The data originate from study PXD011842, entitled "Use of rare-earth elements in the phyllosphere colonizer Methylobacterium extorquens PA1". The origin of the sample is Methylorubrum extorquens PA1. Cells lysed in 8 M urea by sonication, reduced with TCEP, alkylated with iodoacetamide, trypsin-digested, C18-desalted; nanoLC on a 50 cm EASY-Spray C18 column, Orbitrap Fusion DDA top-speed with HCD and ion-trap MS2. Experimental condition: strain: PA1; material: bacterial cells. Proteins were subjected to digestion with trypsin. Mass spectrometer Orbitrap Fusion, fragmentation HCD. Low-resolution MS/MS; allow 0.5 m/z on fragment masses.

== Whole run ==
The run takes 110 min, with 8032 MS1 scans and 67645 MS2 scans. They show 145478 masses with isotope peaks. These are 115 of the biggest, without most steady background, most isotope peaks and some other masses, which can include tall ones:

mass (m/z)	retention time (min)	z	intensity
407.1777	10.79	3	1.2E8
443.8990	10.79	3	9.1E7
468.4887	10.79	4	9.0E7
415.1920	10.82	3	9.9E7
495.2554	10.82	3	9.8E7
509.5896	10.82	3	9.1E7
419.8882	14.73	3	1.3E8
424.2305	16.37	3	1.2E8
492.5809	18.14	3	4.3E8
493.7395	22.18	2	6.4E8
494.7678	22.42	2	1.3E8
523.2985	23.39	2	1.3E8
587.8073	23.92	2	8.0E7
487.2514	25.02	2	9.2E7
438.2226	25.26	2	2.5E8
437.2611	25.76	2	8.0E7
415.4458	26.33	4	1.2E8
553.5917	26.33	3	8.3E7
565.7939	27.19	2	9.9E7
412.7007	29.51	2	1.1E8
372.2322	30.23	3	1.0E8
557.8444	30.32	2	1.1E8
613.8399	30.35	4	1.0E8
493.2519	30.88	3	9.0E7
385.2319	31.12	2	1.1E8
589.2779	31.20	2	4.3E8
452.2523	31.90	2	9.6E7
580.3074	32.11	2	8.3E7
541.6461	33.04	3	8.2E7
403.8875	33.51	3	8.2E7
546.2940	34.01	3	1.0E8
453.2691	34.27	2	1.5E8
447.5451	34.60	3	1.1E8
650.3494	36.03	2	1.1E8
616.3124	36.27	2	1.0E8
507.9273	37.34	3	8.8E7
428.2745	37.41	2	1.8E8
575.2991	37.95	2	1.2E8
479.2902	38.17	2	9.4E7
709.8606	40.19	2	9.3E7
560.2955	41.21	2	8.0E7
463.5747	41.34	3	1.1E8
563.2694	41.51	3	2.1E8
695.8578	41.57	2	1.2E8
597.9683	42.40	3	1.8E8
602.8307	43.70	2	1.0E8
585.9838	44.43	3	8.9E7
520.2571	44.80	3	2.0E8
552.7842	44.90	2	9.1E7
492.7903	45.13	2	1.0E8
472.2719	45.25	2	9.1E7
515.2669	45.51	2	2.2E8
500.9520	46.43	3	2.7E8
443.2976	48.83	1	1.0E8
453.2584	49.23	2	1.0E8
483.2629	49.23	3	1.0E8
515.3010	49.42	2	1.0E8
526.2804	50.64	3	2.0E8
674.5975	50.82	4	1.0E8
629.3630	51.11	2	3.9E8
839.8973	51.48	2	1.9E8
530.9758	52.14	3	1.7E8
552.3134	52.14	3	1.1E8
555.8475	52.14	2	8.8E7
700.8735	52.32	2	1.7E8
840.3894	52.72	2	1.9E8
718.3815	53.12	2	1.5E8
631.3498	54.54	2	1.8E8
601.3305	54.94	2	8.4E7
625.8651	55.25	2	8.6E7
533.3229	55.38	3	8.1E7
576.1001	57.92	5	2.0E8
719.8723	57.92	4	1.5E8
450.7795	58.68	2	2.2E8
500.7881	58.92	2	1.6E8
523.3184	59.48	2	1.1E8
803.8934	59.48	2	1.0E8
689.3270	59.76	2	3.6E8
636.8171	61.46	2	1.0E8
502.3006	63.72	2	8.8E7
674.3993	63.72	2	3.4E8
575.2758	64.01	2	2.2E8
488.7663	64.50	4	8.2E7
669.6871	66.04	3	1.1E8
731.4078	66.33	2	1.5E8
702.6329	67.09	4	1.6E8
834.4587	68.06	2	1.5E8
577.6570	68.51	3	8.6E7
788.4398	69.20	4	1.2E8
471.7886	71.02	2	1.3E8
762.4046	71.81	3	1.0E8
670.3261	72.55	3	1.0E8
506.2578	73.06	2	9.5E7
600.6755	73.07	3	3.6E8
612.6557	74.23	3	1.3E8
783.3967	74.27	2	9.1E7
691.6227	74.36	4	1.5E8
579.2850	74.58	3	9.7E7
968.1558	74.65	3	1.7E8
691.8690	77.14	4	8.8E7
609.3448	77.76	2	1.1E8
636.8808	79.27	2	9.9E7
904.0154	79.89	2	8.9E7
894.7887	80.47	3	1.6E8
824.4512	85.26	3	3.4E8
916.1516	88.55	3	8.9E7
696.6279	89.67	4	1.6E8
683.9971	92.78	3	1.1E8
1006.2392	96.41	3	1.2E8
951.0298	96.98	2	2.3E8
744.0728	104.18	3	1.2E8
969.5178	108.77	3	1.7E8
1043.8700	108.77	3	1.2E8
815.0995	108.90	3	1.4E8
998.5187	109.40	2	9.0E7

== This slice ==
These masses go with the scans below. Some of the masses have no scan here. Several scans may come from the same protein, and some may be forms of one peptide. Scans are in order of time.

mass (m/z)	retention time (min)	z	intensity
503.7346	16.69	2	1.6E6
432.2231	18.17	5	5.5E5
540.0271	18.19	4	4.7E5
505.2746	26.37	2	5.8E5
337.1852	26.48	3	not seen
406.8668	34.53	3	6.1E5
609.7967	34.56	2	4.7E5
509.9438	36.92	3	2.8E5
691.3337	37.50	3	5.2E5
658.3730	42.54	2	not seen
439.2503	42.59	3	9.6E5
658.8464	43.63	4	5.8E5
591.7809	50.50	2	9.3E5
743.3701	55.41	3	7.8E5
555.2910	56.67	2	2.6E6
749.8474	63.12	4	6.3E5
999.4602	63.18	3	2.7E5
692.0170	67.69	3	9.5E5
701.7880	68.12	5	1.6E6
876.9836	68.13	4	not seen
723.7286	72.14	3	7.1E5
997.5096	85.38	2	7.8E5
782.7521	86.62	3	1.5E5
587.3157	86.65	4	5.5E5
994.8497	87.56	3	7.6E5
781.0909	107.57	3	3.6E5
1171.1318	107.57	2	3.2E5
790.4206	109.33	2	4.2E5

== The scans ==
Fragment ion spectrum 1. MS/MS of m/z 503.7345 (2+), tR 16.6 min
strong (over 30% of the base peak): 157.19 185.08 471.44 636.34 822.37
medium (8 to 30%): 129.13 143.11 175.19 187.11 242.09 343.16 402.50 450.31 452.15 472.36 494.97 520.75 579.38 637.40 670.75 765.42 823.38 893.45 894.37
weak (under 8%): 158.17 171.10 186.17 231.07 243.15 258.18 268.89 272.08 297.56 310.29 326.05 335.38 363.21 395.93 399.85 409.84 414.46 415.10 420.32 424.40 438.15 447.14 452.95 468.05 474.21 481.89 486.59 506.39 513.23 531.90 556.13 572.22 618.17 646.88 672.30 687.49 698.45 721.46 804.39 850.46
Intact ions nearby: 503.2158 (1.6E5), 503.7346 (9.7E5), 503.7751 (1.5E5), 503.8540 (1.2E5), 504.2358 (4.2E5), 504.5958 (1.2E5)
Assignment: LAGEGESGMR
Estimated probability: 99%
Peak labels:
a2 or y1-H2O: 157.19
y1: 175.19
b2: 185.08
b3: 242.09
a4: 343.16
y3: 363.21
y4: 450.31
precursor-H2O++: 494.97
y5: 579.38
y6: 636.34
y6 13C: 637.40
y7: 765.42
y8: 822.37
y8 13C: 823.38
y9: 893.45
y9 13C: 894.37

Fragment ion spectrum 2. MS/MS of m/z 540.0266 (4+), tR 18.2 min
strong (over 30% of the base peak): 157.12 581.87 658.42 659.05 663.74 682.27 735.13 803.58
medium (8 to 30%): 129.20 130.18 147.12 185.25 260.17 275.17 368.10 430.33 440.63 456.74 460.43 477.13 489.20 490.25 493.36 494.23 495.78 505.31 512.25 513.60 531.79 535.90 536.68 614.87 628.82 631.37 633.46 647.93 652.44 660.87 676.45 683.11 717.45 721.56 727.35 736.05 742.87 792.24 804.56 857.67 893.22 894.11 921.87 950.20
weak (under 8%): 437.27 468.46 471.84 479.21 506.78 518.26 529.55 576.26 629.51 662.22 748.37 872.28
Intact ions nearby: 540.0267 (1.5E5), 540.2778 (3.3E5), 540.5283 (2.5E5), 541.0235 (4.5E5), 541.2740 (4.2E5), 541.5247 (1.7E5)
Assignment: LAMVHHPDRNPGDKEAEIK
Estimated probability: 99%
Peak labels:
y1-H2O: 129.20
y1: 147.12
a2: 157.12
b2: 185.25
y2: 260.17
y4: 460.43
y9++: 494.23
b9++: 529.55
y15+++: 581.87
y16+++: 614.87
y11++: 628.82
y17+++: 658.42
b12++: 663.74
y18+++: 682.27
y6: 717.45
y13++: 735.13
y14++: 803.58
y16++: 921.87

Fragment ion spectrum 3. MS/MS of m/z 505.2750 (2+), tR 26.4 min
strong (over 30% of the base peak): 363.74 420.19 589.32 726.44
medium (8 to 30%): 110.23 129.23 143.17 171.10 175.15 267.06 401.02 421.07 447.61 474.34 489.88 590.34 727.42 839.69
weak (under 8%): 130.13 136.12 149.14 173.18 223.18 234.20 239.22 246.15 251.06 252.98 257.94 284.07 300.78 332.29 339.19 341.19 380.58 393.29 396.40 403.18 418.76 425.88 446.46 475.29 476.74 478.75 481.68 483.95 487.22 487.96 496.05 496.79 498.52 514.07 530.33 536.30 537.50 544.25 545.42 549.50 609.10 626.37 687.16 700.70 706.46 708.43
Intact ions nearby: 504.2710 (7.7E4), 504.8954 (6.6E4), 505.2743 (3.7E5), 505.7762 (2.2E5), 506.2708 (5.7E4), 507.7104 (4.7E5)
Assignment: GLLHDAVER
Estimated probability: 99%
Peak labels:
H immonium: 110.23
a2: 143.17
b2: 171.10
y1: 175.15
y6++: 363.74
a4: 393.29
y7++: 420.19
y4: 474.34
y4 13C: 475.29
b5: 536.30
y5: 589.32
y5 13C: 590.34
b7: 706.46
y6-H2O: 708.43
y6: 726.44
y6 13C: 727.42

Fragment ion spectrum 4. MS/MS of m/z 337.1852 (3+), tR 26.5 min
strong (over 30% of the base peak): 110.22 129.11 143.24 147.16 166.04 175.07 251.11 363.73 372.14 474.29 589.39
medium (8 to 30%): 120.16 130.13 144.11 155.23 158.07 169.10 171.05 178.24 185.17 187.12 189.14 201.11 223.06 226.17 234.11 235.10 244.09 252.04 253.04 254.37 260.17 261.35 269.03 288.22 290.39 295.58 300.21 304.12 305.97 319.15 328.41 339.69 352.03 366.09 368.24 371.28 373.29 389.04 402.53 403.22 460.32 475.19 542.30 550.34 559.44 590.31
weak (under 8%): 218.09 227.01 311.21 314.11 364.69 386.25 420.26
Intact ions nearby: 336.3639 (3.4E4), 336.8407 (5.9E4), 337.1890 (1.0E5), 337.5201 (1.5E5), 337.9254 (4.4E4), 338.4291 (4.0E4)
Same neutral mass as scan 3, at another charge and at about the same time. The peaks in common include scan 3's b2, y1, y4, y5, y6++ and y7++.
Assignment: GLLHDAVER
Estimated probability: 99%
Peak labels:
H immonium: 110.22
y1-NH3: 158.07
b2: 171.05
y1: 175.07
y2: 304.12
y6++: 363.73
y3-NH3: 386.25
y3: 403.22
y7++: 420.26
y4: 474.29
y4 13C: 475.19
y5: 589.39
y5 13C: 590.31

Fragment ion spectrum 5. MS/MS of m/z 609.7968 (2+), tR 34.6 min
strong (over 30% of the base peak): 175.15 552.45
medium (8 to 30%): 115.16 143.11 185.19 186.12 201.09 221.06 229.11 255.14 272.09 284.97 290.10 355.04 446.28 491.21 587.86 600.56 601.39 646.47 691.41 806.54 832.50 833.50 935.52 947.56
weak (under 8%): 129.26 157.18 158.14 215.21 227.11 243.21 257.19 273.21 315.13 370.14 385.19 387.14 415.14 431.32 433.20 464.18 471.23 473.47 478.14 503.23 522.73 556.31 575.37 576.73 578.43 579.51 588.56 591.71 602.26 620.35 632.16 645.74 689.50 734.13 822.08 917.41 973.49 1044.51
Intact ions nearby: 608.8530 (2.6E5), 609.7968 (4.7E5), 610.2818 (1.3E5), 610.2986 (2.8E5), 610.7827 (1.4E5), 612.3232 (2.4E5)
Assignment: DRDWAETVAR
Estimated probability: 99%
Peak labels:
y1-H2O: 157.18
y1: 175.15
y2-NH3: 229.11
b2-NH3: 255.14
b2: 272.09
b3-NH3: 370.14
b3: 387.14
y4: 446.28
y9++: 552.45
b4-NH3: 556.31
y5: 575.37
y6: 646.47
y7: 832.50
y7 13C: 833.50
y8: 947.56
b8: 973.49
b9: 1044.51

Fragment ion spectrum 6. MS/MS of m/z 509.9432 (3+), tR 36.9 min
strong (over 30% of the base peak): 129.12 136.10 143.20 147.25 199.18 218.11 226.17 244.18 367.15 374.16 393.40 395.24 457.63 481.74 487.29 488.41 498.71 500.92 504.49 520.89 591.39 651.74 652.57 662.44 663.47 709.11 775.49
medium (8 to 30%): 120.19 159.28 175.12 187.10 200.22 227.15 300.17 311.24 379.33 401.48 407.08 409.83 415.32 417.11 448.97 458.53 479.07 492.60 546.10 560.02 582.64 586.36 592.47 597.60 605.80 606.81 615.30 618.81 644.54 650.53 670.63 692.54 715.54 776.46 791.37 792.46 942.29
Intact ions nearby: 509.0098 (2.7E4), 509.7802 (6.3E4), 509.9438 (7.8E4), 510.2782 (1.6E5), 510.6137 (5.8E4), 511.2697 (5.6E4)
Assignment: SKRDYYEVLGVAK
Estimated probability: 99%
Peak labels:
y1-H2O: 129.12
Y immonium: 136.10
y1: 147.25
y3++: 159.28
y2: 218.11
b4++ or y5++: 244.18
y3-NH3: 300.17
y4: 374.16
b6++: 407.08
y5 or b4: 487.29
y6: 586.36
y7: 715.54
b7: 942.29

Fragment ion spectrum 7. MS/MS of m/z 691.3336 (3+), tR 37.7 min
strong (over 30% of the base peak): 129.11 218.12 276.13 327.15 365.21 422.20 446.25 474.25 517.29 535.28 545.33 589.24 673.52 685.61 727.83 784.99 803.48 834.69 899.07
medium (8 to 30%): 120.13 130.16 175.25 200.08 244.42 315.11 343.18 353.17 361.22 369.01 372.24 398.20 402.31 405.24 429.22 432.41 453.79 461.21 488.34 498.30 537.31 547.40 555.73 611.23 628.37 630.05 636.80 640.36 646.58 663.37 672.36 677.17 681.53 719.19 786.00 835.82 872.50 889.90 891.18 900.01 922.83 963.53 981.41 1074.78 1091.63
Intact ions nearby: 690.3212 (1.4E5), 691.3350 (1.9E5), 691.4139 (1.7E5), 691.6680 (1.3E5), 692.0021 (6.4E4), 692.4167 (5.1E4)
Assignment: FKEVNEAYQC[+57.0215]LSDGQKR
Estimated probability: 99%
Peak labels:
F immonium: 120.13
y1: 175.25
b2: 276.13
y7++: 402.31
b3: 405.24
y4: 488.34
b9++: 555.73
y11++: 663.37
y6-H2O: 672.36
precursor-H2O+++: 685.61
y12++: 727.83
y13++: 784.99
y7: 803.48
y14++: 834.69
y15++: 899.07
b8: 981.41
y9: 1091.63

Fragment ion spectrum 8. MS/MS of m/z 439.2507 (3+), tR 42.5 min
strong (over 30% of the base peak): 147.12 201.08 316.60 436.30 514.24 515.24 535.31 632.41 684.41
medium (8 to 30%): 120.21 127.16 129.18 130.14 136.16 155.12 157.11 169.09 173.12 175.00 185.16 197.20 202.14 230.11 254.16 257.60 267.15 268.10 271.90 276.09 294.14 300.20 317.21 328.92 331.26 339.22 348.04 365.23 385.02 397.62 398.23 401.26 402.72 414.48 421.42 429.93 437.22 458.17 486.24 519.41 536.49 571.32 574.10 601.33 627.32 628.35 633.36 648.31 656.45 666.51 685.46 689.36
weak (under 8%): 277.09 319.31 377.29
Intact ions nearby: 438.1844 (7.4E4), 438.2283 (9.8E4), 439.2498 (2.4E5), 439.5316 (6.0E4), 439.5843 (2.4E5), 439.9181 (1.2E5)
Assignment: VREEIGPVAAFK
Estimated probability: 99%
Peak labels:
y1: 147.12
b4++: 257.60
y2: 294.14
y6++: 316.60
y3: 365.23
y4: 436.30
y4 13C: 437.22
b4: 514.24
b4 13C: 515.24
y5: 535.31
y5 13C: 536.49
b5: 627.32
y6: 632.41
y6 13C: 633.36
b6: 684.41
b6 13C: 685.46
y7: 689.36

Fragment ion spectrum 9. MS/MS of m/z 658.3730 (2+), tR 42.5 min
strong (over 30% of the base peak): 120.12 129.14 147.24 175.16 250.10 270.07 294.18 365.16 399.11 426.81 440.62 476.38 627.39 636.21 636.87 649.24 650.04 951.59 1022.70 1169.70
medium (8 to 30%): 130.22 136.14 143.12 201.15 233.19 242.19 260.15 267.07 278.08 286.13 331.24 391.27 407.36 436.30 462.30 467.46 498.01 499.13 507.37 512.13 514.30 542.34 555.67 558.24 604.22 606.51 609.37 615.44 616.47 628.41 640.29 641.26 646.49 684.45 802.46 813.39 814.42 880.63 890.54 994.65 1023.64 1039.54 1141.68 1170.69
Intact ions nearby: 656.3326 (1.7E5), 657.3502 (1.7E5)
The same neutral mass as scan 8, in a different charge state and at about the same time. Shared peaks include scan 8's b4, b5, b6, y1, y2, y3 and y4.
Assignment: VREEIGPVAAFK
Estimated probability: 99%
Peak labels:
F immonium: 120.12
y1-H2O: 129.14
y1: 147.24
y2: 294.18
y3: 365.16
y4: 436.30
b9++: 476.38
b4: 514.30
b5-H2O: 609.37
y6-NH3: 615.44
b5: 627.39
b5 13C: 628.41
precursor-H2O++: 649.24
b6: 684.45
y8: 802.46
b8: 880.63
b9: 951.59
b10: 1022.70
b10 13C: 1023.64
b11: 1169.70
b11 13C: 1170.69

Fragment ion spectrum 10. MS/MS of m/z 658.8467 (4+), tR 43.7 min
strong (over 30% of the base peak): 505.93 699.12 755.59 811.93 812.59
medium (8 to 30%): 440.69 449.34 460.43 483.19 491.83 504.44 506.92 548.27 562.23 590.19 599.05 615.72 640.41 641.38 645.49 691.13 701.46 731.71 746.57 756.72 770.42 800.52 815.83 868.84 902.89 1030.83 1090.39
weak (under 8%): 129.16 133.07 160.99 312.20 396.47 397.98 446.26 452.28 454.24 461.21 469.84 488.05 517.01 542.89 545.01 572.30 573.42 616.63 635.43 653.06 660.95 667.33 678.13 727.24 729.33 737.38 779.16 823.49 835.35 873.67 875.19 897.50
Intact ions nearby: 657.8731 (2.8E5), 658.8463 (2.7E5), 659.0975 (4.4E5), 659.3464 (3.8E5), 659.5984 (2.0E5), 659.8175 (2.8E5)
Assignment: STHKPDAC[+57.0215]LILQRPQGEAGLVEGR
Estimated probability: 90%
Peak labels:
a2: 160.99
b8++: 449.34
b4: 454.24
y4 or y13-H2O+++: 460.43
b9++: 505.93
b10++: 562.23
y5: 573.42
y13++: 699.12
y7: 701.46
b7: 737.38
y14-H2O++: 746.57
y14++: 755.59
b14-H2O++: 800.52
y15++: 811.93
y22+++: 815.83
y16++: 868.84
b15++: 873.67
b8: 897.50
b19++: 1030.83
y20++: 1090.39

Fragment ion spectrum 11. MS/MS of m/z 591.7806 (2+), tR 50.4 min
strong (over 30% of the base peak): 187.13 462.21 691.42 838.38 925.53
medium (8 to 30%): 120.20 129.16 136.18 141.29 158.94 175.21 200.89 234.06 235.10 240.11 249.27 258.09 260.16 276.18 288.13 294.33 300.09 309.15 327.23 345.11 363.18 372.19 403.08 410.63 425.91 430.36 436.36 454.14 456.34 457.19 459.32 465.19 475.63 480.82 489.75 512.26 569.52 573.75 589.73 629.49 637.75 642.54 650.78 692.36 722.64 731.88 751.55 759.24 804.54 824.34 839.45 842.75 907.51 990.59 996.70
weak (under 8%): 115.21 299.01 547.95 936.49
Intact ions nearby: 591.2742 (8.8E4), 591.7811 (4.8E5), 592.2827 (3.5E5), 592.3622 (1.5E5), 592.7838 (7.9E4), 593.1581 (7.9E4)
Assignment: ADASFTQWTR
Estimated probability: 99%
Peak labels:
F immonium: 120.20
y1: 175.21
b2: 187.13
b3-H2O: 240.11
b3: 258.09
y2: 276.18
b4-H2O: 327.23
b4: 345.11
y3: 462.21
y5: 691.42
y5 13C: 692.36
y6: 838.38
y6 13C: 839.45
b8 or y7-H2O: 907.51
y7: 925.53
b9-H2O: 990.59
y8: 996.70

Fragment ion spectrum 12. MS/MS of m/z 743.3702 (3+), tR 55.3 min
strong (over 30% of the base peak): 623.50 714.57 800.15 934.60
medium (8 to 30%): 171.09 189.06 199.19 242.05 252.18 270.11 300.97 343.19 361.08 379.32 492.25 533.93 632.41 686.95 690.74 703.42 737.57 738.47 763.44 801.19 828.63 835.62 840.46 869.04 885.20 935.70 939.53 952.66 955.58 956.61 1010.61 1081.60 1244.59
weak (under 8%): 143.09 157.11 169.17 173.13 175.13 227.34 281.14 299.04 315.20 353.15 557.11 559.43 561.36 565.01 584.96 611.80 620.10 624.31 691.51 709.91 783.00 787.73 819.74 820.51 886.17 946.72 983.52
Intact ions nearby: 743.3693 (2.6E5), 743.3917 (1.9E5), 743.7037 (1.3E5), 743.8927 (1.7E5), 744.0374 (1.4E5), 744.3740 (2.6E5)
Assignment: STATPTAPEGAYAAVHAASLADR
Estimated probability: 99%
Peak labels:
y1-H2O: 157.11
b2-H2O: 171.09
y1: 175.13
b2: 189.06
b3-H2O: 242.05
y5++: 281.14
b4-H2O or y3-H2O: 343.19
y3 or b4: 361.08
y16+++: 533.93
b6: 559.43
y5: 561.36
y6: 632.41
y14++: 686.95
y7: 703.42
y22+++: 714.57
precursor-H2O+++: 737.57
b16++: 763.44
y16++: 800.15
y17++: 835.62
y8: 840.46
b19-H2O++: 869.04
y19++ or b20++: 934.60
y9: 939.53
y10: 1010.61
y11: 1081.60
y12: 1244.59

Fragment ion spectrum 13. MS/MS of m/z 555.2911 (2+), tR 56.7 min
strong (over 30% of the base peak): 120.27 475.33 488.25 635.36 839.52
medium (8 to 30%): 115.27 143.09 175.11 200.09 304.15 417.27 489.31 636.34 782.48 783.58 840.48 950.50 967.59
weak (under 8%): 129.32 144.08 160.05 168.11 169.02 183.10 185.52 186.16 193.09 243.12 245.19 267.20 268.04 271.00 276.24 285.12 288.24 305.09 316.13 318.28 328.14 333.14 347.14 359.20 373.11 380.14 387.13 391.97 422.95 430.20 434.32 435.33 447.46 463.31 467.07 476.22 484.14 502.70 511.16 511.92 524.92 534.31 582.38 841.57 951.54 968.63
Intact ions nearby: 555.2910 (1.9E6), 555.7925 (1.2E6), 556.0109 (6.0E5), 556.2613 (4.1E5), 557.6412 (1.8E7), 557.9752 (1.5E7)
Assignment: AAQGFFAIER
Estimated probability: 99%
Peak labels:
F immonium: 120.27
b2: 143.09
y1: 175.11
a3: 243.12
y2: 304.15
y5++: 318.28
b4: 328.14
y3: 417.27
b5: 475.33
b5 13C: 476.22
y4: 488.25
y4 13C: 489.31
y5: 635.36
y5 13C: 636.34
y6: 782.48
y6 13C: 783.58
y7: 839.52
y7 13C: 840.48
y8-NH3: 950.50
y8-NH3 13C: 951.54
y8: 967.59
y8 13C: 968.63

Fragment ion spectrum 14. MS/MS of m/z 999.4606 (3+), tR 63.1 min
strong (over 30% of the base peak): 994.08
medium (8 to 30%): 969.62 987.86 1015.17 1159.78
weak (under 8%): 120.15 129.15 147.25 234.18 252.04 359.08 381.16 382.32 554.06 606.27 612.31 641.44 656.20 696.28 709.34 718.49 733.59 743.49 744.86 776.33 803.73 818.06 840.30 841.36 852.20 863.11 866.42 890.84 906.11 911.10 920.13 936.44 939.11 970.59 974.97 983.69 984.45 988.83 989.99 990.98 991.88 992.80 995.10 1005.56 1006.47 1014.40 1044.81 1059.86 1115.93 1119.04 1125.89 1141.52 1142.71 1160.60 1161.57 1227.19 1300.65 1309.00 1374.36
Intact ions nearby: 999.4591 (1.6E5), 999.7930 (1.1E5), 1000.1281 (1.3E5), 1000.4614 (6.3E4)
Assignment: QRELLQEFDQSASDENHPESAGFFSK
Estimated probability: 90%
Peak labels:
F immonium: 120.15
y1-H2O: 129.15
y1: 147.25
y2: 234.18
y3: 381.16
y7: 743.49
y14++: 776.33
y9: 969.62
y9 13C: 970.59
b8: 1044.81
b9-NH3: 1142.71
b9: 1159.78
b9 13C: 1160.60

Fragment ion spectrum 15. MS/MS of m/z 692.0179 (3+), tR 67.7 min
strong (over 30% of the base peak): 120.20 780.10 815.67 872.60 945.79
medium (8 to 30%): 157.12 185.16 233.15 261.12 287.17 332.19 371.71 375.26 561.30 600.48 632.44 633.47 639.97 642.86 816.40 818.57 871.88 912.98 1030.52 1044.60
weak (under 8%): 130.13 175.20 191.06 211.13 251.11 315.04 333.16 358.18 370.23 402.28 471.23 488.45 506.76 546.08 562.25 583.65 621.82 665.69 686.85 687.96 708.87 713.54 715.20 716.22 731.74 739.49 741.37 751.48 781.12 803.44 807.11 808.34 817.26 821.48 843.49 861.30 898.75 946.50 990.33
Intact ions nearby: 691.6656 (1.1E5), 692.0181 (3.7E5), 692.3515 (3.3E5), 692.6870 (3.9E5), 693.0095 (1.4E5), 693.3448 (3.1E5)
Assignment: ALFLAGERADPDSVAWAER
Estimated probability: 99%
Peak labels:
F immonium: 120.20
a2 or y1-H2O: 157.12
y1: 175.20
b2: 185.16
y2-NH3 or b6++: 287.17
b3: 332.19
y3-NH3: 358.18
y3: 375.26
y4: 561.30
y5: 632.44
y12++: 686.85
y13++: 751.48
y14++: 780.10
y15++: 815.67
y7: 818.57
y16++: 871.88
y17++: 945.79
y9: 1030.52
b10: 1044.60

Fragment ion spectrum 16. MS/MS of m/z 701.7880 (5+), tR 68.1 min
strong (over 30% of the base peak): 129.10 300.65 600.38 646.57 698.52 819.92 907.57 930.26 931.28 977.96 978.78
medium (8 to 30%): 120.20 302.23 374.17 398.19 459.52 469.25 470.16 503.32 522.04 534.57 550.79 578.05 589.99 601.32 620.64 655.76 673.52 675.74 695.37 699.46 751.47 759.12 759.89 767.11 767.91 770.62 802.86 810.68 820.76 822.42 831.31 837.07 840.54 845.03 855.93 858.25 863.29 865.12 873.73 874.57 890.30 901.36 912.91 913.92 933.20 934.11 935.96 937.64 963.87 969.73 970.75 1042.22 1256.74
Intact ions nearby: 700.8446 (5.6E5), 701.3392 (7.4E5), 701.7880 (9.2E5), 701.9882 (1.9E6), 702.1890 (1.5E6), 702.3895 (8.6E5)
Assignment: QGLSRPEAPLFLIKPANTFRPSGASVAVPEAAGR
Estimated probability: 90%
Peak labels:
F immonium: 120.20
y6++: 300.65
y4: 374.17
y5: 503.32
y6: 600.38
y6 13C: 601.32
b12++: 655.76
y21+++: 695.37
precursor-H2O^5: 698.52
b7-NH3: 751.47
y8 or y23+++: 770.62
y24+++: 819.92
b8-NH3: 822.42
y17++: 837.07
y20++: 977.96
y21++: 1042.22

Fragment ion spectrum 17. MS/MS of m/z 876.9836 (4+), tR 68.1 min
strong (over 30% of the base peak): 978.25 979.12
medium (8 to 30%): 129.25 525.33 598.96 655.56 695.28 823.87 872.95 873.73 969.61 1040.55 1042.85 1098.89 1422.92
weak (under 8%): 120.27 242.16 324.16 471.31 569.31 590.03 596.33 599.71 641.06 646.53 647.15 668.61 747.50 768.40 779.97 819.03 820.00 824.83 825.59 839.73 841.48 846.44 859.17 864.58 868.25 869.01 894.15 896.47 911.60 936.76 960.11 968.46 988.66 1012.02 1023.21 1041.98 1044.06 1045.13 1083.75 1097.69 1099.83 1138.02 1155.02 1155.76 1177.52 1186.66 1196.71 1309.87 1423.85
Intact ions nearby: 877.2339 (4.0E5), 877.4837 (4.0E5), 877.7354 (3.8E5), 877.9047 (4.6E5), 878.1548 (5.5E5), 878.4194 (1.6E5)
The same neutral mass as scan 16, in a different charge state and at about the same time. Shared peaks include that scan's b12++, y20++, y21++ and y21+++.
Assignment: QGLSRPEAPLFLIKPANTFRPSGASVAVPEAAGR
Estimated probability: 90%
Peak labels:
F immonium: 120.27
b10++ or b5-NH3: 525.33
b11++: 598.96
b12++: 655.56
y21+++: 695.28
b7: 768.40
y18++: 894.15
y20++: 978.25
y21++: 1041.98
y22++: 1098.89
b11: 1196.71
b13: 1422.92
b13 13C: 1423.85

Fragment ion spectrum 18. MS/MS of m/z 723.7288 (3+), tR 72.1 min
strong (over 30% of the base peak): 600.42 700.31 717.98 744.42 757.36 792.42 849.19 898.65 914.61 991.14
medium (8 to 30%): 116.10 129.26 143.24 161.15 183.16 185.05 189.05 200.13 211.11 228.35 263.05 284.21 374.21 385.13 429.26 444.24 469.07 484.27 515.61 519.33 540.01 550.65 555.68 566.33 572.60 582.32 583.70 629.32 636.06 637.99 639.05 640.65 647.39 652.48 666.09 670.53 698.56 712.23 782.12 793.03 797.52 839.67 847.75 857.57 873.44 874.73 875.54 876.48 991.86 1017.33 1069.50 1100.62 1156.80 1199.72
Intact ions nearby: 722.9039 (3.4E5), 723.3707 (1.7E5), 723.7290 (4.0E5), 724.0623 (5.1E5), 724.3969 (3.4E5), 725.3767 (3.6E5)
Assignment: STGQVLALAEVSVGLPC[+57.0215]RPSK
Estimated probability: 99%
Peak labels:
a2: 161.15
b2: 189.05
b4: 374.21
y7++: 429.26
y11++: 600.42
y5: 647.39
y13++: 700.31
precursor-H2O+++: 717.98
y6: 744.42
y14++: 757.36
y15++: 792.42
y16++: 849.19
y7: 857.57
y17++: 898.65
y8: 914.61
y19++: 991.14
y10: 1100.62
b12: 1156.80
y11: 1199.72

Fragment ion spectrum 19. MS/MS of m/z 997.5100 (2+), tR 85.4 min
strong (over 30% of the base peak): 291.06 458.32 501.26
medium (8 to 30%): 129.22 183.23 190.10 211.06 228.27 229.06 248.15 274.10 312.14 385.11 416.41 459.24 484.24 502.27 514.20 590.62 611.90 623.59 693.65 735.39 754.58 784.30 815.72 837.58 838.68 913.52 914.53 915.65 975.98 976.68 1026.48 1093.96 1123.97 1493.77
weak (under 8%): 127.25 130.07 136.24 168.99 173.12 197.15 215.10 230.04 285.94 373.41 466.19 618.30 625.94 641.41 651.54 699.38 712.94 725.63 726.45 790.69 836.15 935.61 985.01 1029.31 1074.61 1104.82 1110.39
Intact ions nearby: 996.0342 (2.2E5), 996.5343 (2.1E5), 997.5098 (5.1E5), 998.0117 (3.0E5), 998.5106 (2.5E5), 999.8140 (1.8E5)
Assignment: unassigned

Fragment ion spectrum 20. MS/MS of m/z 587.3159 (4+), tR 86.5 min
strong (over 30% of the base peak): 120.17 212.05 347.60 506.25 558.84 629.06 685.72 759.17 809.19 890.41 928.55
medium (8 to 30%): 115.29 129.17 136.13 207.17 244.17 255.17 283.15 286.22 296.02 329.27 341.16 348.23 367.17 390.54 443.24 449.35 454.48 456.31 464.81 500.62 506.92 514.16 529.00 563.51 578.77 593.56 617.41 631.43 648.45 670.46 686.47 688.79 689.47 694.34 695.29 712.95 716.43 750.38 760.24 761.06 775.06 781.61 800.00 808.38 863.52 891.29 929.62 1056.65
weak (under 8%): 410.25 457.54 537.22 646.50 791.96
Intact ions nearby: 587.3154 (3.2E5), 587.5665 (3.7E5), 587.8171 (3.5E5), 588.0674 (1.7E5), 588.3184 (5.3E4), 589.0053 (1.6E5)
Assignment: GGPAGDLYVFLSIKPHPFFQR
Estimated probability: 99%
Peak labels:
F immonium: 120.17
Y immonium: 136.13
b3: 212.05
a4: 255.17
b4: 283.15
y2-NH3: 286.22
y5++: 347.60
y7++: 464.81
y12+++: 506.25
y8++: 529.00
y10++: 629.06
y11++: 685.72
y5: 694.34
y5 13C: 695.29
y12++: 759.17
y13++: 808.38
y14++: 890.41
y7: 928.55
y7 13C: 929.62
y8: 1056.65

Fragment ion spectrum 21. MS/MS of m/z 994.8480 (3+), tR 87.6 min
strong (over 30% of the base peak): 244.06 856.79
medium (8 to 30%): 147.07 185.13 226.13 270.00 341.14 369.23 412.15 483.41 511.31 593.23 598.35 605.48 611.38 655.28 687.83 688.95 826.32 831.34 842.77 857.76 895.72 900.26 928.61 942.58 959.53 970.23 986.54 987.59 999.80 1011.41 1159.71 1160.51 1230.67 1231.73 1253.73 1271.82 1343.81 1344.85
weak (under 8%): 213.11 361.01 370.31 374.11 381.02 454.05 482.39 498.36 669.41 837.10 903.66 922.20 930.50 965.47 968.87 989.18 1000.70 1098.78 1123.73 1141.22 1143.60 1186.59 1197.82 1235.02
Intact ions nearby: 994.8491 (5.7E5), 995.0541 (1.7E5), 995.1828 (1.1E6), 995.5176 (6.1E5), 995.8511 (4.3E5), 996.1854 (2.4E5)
Assignment: LVAQLSQGMTLEPGDVIAC[+57.0215]GTSVGSGPIPK
Estimated probability: 99%
Peak labels:
y1: 147.07
a2: 185.13
b2: 213.11
y2-H2O: 226.13
y2: 244.06
b4: 412.15
y5: 511.31
y6: 598.35
y7: 655.28
y18++: 856.79
b18-H2O++: 903.66
b9: 928.61
y10: 942.58
precursor-H2O+++: 989.18
y12: 1159.71
y12 13C: 1160.51
y13: 1230.67
y13 13C: 1231.73
b12-H2O: 1253.73
b12: 1271.82
y14: 1343.81

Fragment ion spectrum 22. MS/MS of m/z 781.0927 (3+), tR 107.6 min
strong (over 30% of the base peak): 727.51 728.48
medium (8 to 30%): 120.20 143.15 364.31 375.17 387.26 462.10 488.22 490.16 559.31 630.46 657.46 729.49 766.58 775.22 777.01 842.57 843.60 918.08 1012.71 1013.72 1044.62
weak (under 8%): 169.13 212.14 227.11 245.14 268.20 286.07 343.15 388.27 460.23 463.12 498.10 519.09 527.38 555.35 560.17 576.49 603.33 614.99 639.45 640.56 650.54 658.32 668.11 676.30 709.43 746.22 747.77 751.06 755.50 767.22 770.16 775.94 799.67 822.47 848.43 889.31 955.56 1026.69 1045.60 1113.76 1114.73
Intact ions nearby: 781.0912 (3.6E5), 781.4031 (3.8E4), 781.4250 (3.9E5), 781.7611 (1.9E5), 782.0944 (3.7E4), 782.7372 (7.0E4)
Assignment: GLDGFGPFGPVIATGLDPAALTVR
Estimated probability: 99%
Peak labels:
F immonium: 120.20
a2: 143.15
b3-H2O: 268.20
b3: 286.07
b4: 343.15
y7++: 364.31
y3: 375.17
y4: 488.22
b5: 490.16
y5: 559.31
y5 13C: 560.17
b13++: 614.99
y6: 630.46
y7-H2O: 709.43
y7: 727.51
y7 13C: 728.48
y15++: 747.77
precursor-H2O+++: 775.22
y8: 842.57
y8 13C: 843.60
b9: 848.43
y9: 955.56
y10: 1012.71
y10 13C: 1013.72
b11: 1044.62
b11 13C: 1045.60
y11: 1113.76
y11 13C: 1114.73

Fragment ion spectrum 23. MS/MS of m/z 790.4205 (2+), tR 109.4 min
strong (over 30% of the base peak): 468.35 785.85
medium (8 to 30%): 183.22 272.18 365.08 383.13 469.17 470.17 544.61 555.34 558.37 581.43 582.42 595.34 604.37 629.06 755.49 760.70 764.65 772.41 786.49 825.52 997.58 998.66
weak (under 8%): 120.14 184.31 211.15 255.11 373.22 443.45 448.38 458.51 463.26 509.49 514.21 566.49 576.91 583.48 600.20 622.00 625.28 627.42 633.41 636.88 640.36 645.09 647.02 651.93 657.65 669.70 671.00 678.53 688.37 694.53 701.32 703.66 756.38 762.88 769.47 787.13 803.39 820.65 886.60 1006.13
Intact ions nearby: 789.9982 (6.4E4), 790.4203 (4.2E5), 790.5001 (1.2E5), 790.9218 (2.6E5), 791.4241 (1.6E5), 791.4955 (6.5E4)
Assignment: [-17.0265]-QNFPIGDMLIPVPR
Estimated probability: 99%
Peak labels:
F immonium: 120.14
y2-NH3: 255.11
y2: 272.18
b3: 373.22
y4: 468.35
y4 13C: 469.17
a5: 555.34
y5: 581.43
y11-H2O++: 595.34
y11++: 604.37
b6: 640.36
y6: 694.53
b7: 755.49
b7 13C: 756.38
y7: 825.52
y9: 997.58
y9 13C: 998.66

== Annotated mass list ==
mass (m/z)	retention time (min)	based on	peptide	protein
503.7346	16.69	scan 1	LAGEGESGMR	dnaJ
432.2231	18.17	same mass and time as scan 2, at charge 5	LAMVHHPDRNPGDKEAEIK	dnaJ
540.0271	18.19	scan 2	LAMVHHPDRNPGDKEAEIK	dnaJ
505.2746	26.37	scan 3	GLLHDAVER	Tellurite resistance TerB family protein (A0A1S1P2N6)
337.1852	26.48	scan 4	GLLHDAVER	Tellurite resistance TerB family protein (A0A1S1P2N6)
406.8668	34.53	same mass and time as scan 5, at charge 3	DRDWAETVAR	Putative Propionate-CoA ligase (Propionyl-CoA synthetase) (PrpE-like) (A0A2N9AT87)
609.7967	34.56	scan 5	DRDWAETVAR	Putative Propionate-CoA ligase (Propionyl-CoA synthetase) (PrpE-like) (A0A2N9AT87)
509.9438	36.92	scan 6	SKRDYYEVLGVAK	dnaJ
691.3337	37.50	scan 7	FKEVNEAYQC[+57.0215]LSDGQKR	dnaJ
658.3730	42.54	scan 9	VREEIGPVAAFK	Putative Propionate-CoA ligase (Propionyl-CoA synthetase) (PrpE-like) (A0A2N9AT87)
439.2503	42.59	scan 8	VREEIGPVAAFK	Putative Propionate-CoA ligase (Propionyl-CoA synthetase) (PrpE-like) (A0A2N9AT87)
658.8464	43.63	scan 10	STHKPDAC[+57.0215]LILQRPQGEAGLVEGR	Putative Propionate-CoA ligase (Propionyl-CoA synthetase) (PrpE-like) (A0A2N9AT87)
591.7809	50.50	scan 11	ADASFTQWTR	Fumarylacetoacetate hydrolase family protein (A0AAX3WP01)
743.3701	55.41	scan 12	STATPTAPEGAYAAVHAASLADR	a variant or close relative of Putative Propionate-CoA ligase (Propionyl-CoA synthetase) (PrpE-like) (A0A2N9AT87)
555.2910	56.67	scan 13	AAQGFFAIER	dnaJ
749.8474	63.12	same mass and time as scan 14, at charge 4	QRELLQEFDQSASDENHPESAGFFSK	dnaJ
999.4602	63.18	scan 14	QRELLQEFDQSASDENHPESAGFFSK	dnaJ
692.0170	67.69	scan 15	ALFLAGERADPDSVAWAER	Putative Propionate-CoA ligase (Propionyl-CoA synthetase) (PrpE-like) (A0A2N9AT87)
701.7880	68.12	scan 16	QGLSRPEAPLFLIKPANTFRPSGASVAVPEAAGR	a variant or close relative of Fumarylacetoacetate hydrolase family protein (A0AAX3WP01)
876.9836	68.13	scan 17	QGLSRPEAPLFLIKPANTFRPSGASVAVPEAAGR	a variant or close relative of Fumarylacetoacetate hydrolase family protein (A0AAX3WP01)
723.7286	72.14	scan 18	STGQVLALAEVSVGLPC[+57.0215]RPSK	Fumarylacetoacetate hydrolase family protein (A0AAX3WP01)
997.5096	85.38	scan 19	not assigned	-
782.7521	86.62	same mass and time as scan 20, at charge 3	GGPAGDLYVFLSIKPHPFFQR	dnaJ
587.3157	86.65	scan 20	GGPAGDLYVFLSIKPHPFFQR	dnaJ
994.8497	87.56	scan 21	LVAQLSQGMTLEPGDVIAC[+57.0215]GTSVGSGPIPK	Fumarylacetoacetate hydrolase family protein (A0AAX3WP01)
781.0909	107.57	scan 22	GLDGFGPFGPVIATGLDPAALTVR	Fumarylacetoacetate hydrolase family protein (A0AAX3WP01)
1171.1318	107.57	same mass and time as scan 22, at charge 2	GLDGFGPFGPVIATGLDPAALTVR	Fumarylacetoacetate hydrolase family protein (A0AAX3WP01)
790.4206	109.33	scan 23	[-17.0265]-QNFPIGDMLIPVPR	Fumarylacetoacetate hydrolase family protein (A0AAX3WP01)

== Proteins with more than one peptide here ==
- Scans 1, 2, 6, 7, 13, 14 and 20: 7 peptides of Chaperone protein DnaJ (dnaJ, A9W6R8, Methylorubrum extorquens). These scans cover residues 2-14, 28-63, 182-191, 238-268 and 348-373 of its 385 residues.
- Scans 5, 8, 9, 10, 12 and 15: 5 peptides of Putative Propionate-CoA ligase (Propionyl-CoA synthetase) (PrpE-like) (TK0001_3977, A0A2N9AT87, Methylorubrum extorquens) or of its close relatives.
- Scans 11, 16, 17, 18, 21, 22 and 23: 6 peptides of Fumarylacetoacetate hydrolase family protein (KEC54_12160, A0AAX3WP01, Methylorubrum extorquens) or of its close relatives.